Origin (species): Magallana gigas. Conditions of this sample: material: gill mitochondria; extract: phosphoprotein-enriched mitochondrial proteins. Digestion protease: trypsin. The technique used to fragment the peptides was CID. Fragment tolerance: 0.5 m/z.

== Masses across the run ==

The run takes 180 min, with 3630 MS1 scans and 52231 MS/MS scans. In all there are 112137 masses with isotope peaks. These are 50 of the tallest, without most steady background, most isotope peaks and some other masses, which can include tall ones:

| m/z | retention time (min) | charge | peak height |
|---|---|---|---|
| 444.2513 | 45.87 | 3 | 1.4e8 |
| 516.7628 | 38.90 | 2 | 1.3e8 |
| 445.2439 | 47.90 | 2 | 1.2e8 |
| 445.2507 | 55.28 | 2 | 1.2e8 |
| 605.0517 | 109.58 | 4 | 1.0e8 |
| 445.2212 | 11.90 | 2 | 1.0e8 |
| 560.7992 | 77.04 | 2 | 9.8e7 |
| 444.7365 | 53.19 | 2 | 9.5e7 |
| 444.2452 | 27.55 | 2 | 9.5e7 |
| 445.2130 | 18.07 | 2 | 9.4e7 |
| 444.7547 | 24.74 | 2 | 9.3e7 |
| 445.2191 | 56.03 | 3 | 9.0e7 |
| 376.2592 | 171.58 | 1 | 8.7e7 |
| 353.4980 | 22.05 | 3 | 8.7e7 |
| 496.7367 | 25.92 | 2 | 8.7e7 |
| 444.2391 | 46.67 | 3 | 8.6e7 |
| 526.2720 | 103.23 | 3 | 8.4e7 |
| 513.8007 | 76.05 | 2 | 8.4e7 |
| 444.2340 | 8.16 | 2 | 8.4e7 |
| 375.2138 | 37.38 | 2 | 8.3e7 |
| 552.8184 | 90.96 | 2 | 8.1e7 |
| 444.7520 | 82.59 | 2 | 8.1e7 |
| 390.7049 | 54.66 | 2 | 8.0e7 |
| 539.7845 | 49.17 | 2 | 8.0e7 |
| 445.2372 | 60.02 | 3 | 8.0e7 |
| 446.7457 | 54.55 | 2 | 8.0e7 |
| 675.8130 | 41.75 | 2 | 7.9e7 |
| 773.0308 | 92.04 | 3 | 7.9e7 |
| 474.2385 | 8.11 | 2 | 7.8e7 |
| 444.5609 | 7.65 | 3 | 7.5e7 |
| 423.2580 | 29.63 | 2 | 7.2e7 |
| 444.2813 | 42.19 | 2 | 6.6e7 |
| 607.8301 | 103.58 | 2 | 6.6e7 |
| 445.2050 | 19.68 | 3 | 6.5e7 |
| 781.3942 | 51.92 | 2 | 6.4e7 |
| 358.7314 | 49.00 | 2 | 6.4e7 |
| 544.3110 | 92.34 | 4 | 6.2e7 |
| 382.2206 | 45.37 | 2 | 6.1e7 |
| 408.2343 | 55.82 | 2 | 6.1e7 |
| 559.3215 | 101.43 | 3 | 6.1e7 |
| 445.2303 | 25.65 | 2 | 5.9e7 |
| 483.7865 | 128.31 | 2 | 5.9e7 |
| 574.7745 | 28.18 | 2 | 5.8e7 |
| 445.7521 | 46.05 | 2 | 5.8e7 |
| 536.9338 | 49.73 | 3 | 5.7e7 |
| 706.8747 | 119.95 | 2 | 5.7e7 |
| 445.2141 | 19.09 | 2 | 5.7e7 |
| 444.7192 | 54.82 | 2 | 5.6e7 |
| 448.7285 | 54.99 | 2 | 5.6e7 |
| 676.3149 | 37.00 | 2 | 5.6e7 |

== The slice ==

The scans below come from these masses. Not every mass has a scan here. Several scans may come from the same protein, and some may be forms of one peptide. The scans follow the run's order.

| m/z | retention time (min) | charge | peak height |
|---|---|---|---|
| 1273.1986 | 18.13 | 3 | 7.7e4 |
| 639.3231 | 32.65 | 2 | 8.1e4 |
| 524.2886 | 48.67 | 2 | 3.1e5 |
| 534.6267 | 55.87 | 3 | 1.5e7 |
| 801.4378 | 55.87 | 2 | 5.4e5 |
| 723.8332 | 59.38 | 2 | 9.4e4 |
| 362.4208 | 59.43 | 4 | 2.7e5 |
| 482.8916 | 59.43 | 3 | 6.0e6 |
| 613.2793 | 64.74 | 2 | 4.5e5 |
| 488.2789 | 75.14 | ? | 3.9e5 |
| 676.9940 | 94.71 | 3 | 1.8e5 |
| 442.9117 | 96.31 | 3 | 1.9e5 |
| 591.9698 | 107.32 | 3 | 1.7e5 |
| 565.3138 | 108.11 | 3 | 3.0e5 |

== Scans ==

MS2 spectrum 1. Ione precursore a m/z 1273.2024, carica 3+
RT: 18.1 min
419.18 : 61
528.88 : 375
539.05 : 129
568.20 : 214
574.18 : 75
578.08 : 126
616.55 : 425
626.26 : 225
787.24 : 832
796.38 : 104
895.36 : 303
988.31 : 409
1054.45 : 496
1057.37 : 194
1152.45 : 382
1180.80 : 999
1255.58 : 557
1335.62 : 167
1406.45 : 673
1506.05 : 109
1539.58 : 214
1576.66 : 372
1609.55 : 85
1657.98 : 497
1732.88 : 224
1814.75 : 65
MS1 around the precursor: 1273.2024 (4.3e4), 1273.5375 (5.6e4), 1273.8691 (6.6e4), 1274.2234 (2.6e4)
Top hit: none found

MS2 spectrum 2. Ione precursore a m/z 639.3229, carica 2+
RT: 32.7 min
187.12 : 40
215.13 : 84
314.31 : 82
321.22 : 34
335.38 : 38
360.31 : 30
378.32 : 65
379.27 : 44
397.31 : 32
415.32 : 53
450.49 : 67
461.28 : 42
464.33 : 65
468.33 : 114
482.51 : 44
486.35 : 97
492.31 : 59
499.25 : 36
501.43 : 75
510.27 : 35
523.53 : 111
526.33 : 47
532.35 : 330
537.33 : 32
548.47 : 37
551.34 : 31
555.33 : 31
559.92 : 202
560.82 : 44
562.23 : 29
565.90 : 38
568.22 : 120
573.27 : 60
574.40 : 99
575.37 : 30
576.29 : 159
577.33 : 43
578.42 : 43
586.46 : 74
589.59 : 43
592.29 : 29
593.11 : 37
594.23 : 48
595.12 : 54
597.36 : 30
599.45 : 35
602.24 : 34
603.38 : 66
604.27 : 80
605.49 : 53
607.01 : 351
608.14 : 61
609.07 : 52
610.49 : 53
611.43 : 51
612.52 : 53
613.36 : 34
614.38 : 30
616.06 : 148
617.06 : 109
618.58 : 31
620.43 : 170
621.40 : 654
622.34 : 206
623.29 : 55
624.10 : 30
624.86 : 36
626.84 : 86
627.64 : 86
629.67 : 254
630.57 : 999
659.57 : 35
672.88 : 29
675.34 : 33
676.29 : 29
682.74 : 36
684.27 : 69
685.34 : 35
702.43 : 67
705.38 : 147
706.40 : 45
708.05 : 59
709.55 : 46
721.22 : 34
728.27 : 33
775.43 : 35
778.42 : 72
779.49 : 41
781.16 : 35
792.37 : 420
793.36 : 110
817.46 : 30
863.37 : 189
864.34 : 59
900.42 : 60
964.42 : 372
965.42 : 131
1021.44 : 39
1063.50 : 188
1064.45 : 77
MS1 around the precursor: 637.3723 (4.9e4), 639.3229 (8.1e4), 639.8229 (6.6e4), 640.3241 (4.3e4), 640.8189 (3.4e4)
Top hit: TLVTASEDNTAR, 0.99
Source protein: Angio-associated migratory cell protein (A0A8W8LBA4, Magallana gigas)
Assigned peaks: y4 (461.28) | y5 (576.29) | y6 (705.38) | y7 (792.37) | y8 (863.37) | y9 (964.42) | y10 (1063.50) | y10++ (532.35) | b2 (215.13) | b3 (314.31) | b4 (415.32) | b5 (486.35) | b6 (573.27) | b7 (702.43) | b8 (817.46) | b4-H2O (397.31) | b5-H2O (468.33) | b6-H2O (555.33) | a2 (187.12) | p-H2O++ (630.57) | y5 M+1 (577.33) | y6 M+1 (706.40) | y7 M+1 (793.36) | y8 M+1 (864.34) | y9 M+1 (965.42) | y10 M+1 (1064.45)

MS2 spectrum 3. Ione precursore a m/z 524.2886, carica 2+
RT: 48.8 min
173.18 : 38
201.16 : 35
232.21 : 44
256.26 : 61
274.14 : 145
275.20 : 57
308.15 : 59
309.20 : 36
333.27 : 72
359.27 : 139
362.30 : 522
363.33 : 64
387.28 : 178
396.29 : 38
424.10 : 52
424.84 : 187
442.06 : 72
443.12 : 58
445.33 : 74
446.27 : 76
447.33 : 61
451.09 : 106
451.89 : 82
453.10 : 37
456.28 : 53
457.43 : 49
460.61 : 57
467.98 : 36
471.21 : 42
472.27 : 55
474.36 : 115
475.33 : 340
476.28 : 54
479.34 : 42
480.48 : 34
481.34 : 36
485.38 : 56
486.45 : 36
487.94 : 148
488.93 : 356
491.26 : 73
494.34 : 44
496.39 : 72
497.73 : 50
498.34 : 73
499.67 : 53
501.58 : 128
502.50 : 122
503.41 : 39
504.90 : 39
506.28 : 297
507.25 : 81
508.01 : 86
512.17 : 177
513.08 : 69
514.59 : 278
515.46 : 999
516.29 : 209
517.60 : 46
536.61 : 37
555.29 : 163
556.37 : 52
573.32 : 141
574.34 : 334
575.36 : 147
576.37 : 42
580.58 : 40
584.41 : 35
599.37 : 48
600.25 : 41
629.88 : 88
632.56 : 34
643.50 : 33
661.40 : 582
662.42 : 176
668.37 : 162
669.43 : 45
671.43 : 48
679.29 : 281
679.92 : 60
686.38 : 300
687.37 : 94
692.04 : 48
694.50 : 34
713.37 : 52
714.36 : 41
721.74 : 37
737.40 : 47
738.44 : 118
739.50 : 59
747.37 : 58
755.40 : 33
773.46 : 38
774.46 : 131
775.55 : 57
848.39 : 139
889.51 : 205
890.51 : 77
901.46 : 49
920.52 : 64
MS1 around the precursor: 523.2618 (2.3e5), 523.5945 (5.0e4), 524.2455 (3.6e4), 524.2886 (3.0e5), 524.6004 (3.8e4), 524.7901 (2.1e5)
Top hit: ASN[+0.9840]LSVISQK, 0.99
Source protein: Vesicle-trafficking protein SEC22b (A0A8W8L871, Magallana gigas)
Assigned peaks: y2 (275.20) | y3 (362.30) | y4 (475.33) | y5 (574.34) | y6 (661.40) | y7 (774.46) | y8 (889.51) | y9++ (488.93) | b3 (274.14) | b4 (387.28) | b5 (474.36) | b6 (573.32) | b7 (686.38) | b8 (773.46) | b9 (901.46) | b5-H2O (456.28) | b6-H2O (555.29) | b7-H2O (668.37) | b8-H2O (755.40) | a4 (359.27) | p-H2O++ (515.46) | y3 M+1 (363.33) | y4 M+1 (476.28) | y5 M+1 (575.36) | y6 M+1 (662.42) | b7 M+1 (687.37) | y7 M+1 (775.55) | y8 M+1 (890.51)

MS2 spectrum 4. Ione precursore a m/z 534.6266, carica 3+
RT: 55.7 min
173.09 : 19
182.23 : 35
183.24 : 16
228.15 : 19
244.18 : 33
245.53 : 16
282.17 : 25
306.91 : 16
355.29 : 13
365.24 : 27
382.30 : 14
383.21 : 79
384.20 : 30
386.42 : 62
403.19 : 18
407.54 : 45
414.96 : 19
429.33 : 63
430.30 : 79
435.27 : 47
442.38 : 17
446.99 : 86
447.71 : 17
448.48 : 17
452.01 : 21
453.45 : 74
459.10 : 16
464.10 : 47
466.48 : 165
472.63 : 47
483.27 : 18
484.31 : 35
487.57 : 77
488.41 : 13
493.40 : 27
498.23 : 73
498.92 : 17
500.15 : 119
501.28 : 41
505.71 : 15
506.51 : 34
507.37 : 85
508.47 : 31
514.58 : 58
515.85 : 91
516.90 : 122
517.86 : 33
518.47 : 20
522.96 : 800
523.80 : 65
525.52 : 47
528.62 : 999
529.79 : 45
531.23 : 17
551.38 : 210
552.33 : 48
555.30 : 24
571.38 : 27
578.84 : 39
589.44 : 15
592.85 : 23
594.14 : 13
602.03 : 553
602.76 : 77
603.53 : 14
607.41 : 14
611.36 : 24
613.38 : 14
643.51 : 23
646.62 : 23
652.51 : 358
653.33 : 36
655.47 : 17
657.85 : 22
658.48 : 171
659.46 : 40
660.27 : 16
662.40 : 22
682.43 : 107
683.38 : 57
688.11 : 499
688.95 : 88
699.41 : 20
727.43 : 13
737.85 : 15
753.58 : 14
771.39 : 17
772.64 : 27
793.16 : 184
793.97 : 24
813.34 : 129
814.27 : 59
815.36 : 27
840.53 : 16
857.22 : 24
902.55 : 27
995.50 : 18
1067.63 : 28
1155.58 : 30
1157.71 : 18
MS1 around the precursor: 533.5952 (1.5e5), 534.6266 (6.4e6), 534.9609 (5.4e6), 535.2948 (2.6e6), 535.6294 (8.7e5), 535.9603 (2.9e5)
Top hit: QVATTAGAMLSAAGKPK, 0.99
Source protein: Uncharacterized protein (A0A8W8HW99, Magallana gigas)
Assigned peaks: y2 (244.18) | y4 (429.33) | y5 (500.15) | y6 (571.38) | y7 (658.48) | y8++ (386.42) | y9 (902.55) | y9++ (452.01) | y11++ (515.85) | y12++ (551.38) | y13++ (602.03) | y14++ (652.51) | y15++ (688.11) | b3-NH3 (282.17) | b4-NH3 (383.21) | b5-NH3 (484.31) | b6-NH3 (555.30) | b7-H2O (611.36) | b8-H2O (682.43) | b9-H2O (813.34) | p-H2O+++ (528.62) | y7 M+1 (659.46) | b9-H2O M+1 (814.27)

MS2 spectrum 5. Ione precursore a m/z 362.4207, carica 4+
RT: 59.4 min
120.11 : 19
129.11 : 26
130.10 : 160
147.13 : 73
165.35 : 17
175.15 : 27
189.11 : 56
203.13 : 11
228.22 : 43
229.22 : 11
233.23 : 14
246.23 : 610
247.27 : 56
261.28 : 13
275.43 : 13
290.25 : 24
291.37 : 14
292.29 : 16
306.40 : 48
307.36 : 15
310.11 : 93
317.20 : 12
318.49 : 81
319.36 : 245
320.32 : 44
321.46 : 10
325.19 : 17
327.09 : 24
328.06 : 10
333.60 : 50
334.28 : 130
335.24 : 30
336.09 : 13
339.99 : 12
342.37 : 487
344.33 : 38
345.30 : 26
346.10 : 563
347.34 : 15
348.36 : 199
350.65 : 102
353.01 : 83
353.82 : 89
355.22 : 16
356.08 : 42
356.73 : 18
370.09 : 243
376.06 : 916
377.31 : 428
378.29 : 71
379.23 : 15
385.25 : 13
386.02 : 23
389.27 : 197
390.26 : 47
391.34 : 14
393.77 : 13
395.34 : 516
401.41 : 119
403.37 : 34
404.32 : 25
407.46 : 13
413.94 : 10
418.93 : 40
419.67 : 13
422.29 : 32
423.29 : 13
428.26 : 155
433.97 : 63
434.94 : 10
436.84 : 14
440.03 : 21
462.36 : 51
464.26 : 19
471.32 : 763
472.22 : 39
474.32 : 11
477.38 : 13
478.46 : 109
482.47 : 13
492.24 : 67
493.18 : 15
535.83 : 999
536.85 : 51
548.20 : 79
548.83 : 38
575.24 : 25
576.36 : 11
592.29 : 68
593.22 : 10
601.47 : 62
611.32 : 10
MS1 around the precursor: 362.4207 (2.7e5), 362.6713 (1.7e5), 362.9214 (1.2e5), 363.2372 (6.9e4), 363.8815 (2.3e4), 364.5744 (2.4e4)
Top hit: FHHPYSWDMVK, 0.99
Source protein: Uncharacterized protein (A0A8W8HW99, Magallana gigas)
Assigned peaks: y1 (147.13) | y2 (246.23) | y3 (377.31) | y4 (492.24) | b3 (422.29) | b7++ (478.46) | b7+++ (319.36) | b8++ (535.83) | b9+++ (401.41) | y1-NH3 (130.10) | y3 M+1 (378.29) | b3 M+1 (423.29) | y4 M+1 (493.18)

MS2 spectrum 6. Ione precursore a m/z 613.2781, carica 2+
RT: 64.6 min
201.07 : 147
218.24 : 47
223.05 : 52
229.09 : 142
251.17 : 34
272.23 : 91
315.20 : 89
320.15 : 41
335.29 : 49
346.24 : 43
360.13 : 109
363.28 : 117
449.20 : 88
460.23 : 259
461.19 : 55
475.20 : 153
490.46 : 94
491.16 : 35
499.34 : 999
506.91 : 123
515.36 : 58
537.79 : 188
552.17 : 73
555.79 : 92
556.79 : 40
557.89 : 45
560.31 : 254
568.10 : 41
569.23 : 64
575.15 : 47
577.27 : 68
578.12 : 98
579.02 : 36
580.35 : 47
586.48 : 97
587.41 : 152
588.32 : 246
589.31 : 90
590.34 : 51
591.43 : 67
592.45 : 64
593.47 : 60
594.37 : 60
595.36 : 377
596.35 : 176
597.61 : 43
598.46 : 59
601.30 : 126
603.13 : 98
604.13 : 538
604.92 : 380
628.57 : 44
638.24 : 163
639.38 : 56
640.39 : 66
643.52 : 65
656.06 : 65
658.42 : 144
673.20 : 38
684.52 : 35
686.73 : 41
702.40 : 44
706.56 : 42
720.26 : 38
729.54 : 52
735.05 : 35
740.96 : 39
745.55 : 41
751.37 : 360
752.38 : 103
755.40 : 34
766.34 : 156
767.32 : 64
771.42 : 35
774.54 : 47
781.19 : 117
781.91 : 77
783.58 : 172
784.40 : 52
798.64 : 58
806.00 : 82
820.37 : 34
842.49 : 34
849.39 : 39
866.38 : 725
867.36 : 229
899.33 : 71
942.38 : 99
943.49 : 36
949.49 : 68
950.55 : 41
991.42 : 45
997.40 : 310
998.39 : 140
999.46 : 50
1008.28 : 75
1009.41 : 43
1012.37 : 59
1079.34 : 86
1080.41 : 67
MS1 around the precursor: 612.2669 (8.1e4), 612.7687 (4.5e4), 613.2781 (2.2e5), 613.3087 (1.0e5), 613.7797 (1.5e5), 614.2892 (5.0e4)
Top hit: DLMDYQNQAK, 0.99
Source protein: Vesicle-trafficking protein SEC22b (A0A8W8L871, Magallana gigas)
Assigned peaks: y2 (218.24) | y3 (346.24) | y4 (460.23) | y5 (588.32) | y6 (751.37) | y7 (866.38) | y8 (997.40) | y8++ (499.34) | y9++ (555.79) | b2 (229.09) | b3 (360.13) | b4 (475.20) | b5 (638.24) | b6 (766.34) | b9 (1079.34) | y7-NH3 (849.39) | b8-NH3 (991.42) | a2 or y2-NH3 (201.07) | p-H2O++ (604.13) | y4 M+1 (461.19) | y5 M+1 (589.31) | b5 M+1 (639.38) | y6 M+1 (752.38) | b6 M+1 (767.32) | y7 M+1 (867.36) | y8 M+1 (998.39) | b9 M+1 (1080.41)

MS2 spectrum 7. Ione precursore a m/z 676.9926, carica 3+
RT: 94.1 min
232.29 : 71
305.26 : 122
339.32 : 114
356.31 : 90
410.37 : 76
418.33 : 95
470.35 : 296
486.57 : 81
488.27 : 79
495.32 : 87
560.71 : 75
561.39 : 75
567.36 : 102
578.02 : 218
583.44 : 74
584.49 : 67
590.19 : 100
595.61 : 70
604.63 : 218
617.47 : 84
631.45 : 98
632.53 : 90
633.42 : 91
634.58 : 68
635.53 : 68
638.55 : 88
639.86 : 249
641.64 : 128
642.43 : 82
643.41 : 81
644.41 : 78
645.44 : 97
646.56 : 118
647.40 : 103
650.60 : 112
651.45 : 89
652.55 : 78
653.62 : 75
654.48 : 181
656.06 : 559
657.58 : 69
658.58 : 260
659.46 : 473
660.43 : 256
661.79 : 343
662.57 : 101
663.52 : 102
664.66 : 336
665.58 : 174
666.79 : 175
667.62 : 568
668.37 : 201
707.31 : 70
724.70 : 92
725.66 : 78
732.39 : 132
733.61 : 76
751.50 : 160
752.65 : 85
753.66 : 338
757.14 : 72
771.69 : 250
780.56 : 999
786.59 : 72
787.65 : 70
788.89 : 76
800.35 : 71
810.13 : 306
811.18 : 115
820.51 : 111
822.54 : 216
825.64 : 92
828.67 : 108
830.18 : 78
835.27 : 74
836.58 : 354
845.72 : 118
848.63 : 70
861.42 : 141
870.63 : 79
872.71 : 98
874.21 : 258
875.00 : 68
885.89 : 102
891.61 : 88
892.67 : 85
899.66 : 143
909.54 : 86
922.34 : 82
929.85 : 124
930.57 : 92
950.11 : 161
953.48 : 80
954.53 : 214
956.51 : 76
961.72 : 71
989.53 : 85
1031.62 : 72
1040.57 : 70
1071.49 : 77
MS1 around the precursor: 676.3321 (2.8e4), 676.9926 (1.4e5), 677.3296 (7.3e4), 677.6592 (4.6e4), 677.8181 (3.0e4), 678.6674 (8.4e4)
Top hit: VADALPLAASMQEDEQQGR, 0.99
Source protein: Vesicle-trafficking protein SEC22b (A0A8W8L871, Magallana gigas)
Assigned peaks: y2 (232.29) | y4 (488.27) | y5 (617.47) | y6 (732.39) | y7 (861.42) | y8 (989.53) | y9++ (560.71) | y10++ (604.63) | y11++ (639.86) | y14++ (780.56) | y16++ (872.71) | b5 (470.35) | b6 (567.36) | b8 (751.50) | b9 (822.54) | b10 (909.54) | b11 (1040.57) | b17++ (899.66) | b4-H2O (339.32) | b15++ or y14-H2O++ (771.69) | b8 M+1 (752.65)

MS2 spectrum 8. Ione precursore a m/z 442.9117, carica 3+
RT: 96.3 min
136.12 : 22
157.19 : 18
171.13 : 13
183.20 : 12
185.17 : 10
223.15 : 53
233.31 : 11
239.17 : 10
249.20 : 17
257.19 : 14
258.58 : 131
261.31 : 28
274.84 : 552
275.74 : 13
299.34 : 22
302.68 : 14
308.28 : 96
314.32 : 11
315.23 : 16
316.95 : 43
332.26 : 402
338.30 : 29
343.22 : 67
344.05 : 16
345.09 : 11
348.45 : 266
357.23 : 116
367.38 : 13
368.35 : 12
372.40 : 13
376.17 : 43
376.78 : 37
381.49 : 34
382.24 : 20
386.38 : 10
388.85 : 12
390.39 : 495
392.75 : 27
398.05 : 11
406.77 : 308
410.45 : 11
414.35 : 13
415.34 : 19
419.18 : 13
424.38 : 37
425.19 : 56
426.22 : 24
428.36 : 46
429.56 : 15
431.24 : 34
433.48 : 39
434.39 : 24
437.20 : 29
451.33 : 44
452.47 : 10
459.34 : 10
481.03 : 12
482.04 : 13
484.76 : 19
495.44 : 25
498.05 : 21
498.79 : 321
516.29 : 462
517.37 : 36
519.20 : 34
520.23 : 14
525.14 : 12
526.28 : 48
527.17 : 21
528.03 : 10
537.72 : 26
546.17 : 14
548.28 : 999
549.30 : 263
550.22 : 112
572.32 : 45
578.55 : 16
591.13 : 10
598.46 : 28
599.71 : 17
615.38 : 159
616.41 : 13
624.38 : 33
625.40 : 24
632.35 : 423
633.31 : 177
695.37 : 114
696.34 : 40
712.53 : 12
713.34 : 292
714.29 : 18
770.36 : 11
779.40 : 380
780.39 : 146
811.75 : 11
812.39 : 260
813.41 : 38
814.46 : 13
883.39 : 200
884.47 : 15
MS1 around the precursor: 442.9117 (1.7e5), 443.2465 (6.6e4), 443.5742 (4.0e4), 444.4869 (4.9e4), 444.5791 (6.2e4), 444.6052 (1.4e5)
Top hit: KQDFIFPIYR, 0.99
Source protein: Allene oxide synthase-lipoxygenase protein (CGI_10011553, K1PVF1, Magallana gigas)
Assigned peaks: y2 (338.30) | y3 (451.33) | y4 (548.28) | y4++ (274.84) | y5 (695.37) | y5++ (348.45) | b4 (519.20) | b5 (632.35) | b6 (779.40) | b6++ (390.39) | b8++ (495.44) | b5-NH3 (615.38) | imm Y (136.12) | y3 M+1 (452.47) | b4 M+1 (520.23) | y4 M+1 (549.30) | b5-NH3 M+1 (616.41) | b5 M+1 (633.31) | y5 M+1 (696.34) | b6 M+1 (780.39)

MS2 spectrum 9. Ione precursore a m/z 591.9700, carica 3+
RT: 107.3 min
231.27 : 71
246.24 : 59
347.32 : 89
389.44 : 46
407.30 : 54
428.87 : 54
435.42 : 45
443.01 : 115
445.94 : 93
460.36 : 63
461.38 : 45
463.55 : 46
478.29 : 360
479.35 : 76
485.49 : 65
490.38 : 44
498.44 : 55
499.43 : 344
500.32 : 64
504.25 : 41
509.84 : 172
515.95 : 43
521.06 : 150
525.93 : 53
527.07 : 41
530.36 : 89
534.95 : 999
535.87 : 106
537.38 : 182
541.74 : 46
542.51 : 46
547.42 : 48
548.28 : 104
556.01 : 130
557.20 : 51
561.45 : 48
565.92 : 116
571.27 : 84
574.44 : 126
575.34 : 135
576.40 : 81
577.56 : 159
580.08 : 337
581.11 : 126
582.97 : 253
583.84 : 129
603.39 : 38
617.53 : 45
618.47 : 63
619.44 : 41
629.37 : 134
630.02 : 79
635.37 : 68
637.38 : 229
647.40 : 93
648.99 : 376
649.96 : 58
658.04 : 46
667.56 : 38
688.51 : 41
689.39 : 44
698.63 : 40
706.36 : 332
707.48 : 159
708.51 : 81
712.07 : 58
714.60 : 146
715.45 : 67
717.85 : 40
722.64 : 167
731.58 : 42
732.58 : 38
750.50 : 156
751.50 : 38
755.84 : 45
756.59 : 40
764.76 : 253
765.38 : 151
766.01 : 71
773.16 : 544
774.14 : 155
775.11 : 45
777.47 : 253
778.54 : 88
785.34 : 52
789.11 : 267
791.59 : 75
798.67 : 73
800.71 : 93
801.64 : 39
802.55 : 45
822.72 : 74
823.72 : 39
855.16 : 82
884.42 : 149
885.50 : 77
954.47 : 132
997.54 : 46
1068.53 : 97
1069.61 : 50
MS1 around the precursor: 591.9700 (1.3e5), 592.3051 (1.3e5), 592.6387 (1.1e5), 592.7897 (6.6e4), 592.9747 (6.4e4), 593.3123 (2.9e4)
Top hit: AADHIGGYVLALDMTAR, 0.99
Source protein: Oxaloacetate tautomerase FAHD1, mitochondrial (CGI_10004852, K1PQ84, Magallana gigas)
Assigned peaks: y2 (246.24) | y3 (347.32) | y4 (478.29) | y6 (706.36) | y7 (777.47) | y8++ (445.94) | b8 (785.34) | b9 (884.42) | b9++ (443.01) | b10 (997.54) | b10++ (499.43) | b11 (1068.53) | b11++ (534.95) | b13++ (648.99) | b14++ (714.60) | b15++ (764.76) | b16++ (800.71) | y5-H2O (575.34) | y4 M+1 (479.35) | y6 M+1 (707.48) | y7 M+1 (778.54) | b9 M+1 (885.50) | b11 M+1 (1069.61)

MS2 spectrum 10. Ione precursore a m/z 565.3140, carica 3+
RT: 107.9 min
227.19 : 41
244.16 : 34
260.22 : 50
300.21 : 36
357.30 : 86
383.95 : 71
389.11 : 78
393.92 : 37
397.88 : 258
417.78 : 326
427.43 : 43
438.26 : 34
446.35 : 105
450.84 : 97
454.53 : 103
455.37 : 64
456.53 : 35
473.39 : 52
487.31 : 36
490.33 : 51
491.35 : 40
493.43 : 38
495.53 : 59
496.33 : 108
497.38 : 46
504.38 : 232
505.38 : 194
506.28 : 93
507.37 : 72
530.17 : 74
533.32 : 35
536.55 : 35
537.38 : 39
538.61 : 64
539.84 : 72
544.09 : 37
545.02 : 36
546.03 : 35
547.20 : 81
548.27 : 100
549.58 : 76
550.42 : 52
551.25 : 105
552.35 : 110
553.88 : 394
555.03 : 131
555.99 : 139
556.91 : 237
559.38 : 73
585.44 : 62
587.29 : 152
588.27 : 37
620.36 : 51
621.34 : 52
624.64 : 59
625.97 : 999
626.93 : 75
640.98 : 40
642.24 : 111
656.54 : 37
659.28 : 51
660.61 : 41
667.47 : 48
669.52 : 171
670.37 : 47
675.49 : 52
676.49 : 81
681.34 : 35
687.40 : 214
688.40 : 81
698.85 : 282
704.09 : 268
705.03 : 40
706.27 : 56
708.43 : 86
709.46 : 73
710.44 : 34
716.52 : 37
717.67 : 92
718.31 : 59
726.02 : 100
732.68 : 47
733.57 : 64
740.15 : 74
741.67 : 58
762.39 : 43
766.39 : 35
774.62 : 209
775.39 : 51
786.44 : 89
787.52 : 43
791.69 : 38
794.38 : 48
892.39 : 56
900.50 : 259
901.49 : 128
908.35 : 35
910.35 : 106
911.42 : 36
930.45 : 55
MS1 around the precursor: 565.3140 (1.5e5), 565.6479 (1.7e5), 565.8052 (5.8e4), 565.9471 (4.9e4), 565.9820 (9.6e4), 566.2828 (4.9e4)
Top hit: DKLPNPENVQLWLK, 0.99
Source protein: Oxaloacetate tautomerase FAHD1, mitochondrial (CGI_10004852, K1PQ84, Magallana gigas)
Assigned peaks: y2 (260.22) | y3 (446.35) | y5 (687.40) | y6 (786.44) | y7 (900.50) | y7++ (450.84) | y12++ (726.02) | b2 (244.16) | b3 (357.30) | b7 (794.38) | b7++ (397.88) | b9++ (504.38) | b13++ (774.62) | b5-NH3 (551.25) | y11++ or y5-H2O (669.52) | y5 M+1 (688.40) | y6 M+1 (787.52) | y7 M+1 (901.49)

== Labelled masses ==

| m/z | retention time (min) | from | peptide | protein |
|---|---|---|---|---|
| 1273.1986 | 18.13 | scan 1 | not assigned | - |
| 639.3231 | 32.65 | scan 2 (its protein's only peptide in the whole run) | TLVTASEDNTAR | Angio-associated migratory cell protein (A0A8W8LBA4) (rests on one peptide) |
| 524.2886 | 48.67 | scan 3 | ASN[+0.9840]LSVISQK | Vesicle-trafficking protein SEC22b (A0A8W8L871) |
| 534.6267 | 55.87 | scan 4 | QVATTAGAMLSAAGKPK | Uncharacterized protein (A0A8W8HW99) |
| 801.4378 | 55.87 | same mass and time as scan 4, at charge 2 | QVATTAGAMLSAAGKPK | Uncharacterized protein (A0A8W8HW99) |
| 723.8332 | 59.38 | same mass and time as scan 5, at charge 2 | FHHPYSWDMVK | Uncharacterized protein (A0A8W8HW99) |
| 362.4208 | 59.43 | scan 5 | FHHPYSWDMVK | Uncharacterized protein (A0A8W8HW99) |
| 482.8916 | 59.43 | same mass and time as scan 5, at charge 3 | FHHPYSWDMVK | Uncharacterized protein (A0A8W8HW99) |
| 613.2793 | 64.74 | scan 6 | DLMDYQNQAK | Vesicle-trafficking protein SEC22b (A0A8W8L871) |
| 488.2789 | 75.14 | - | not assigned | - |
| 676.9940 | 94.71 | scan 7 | VADALPLAASMQEDEQQGR | Vesicle-trafficking protein SEC22b (A0A8W8L871) |
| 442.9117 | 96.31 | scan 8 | KQDFIFPIYR | Allene oxide synthase-lipoxygenase protein (K1PVF1) |
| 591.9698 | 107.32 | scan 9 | AADHIGGYVLALDMTAR | Oxaloacetate tautomerase FAHD1, mitochondrial (K1PQ84) |
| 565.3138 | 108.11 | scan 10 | DKLPNPENVQLWLK | Oxaloacetate tautomerase FAHD1, mitochondrial (K1PQ84) |

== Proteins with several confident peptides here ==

- Scans 3, 6 and 7: 3 peptides of Vesicle-trafficking protein SEC22b (A0A8W8L871, Magallana gigas). These scans cover residues 10-38 and 172-181 of its 454 residues.
- Scans 4 and 5: 2 peptides of Uncharacterized protein (A0A8W8HW99, Magallana gigas). These scans cover residues 5-21 and 120-130 of its 146 residues.
- Scans 9 and 10: 2 peptides of Oxaloacetate tautomerase FAHD1, mitochondrial (CGI_10004852, K1PQ84, Magallana gigas). These scans cover residues 86-102 and 134-147 of its 216 residues.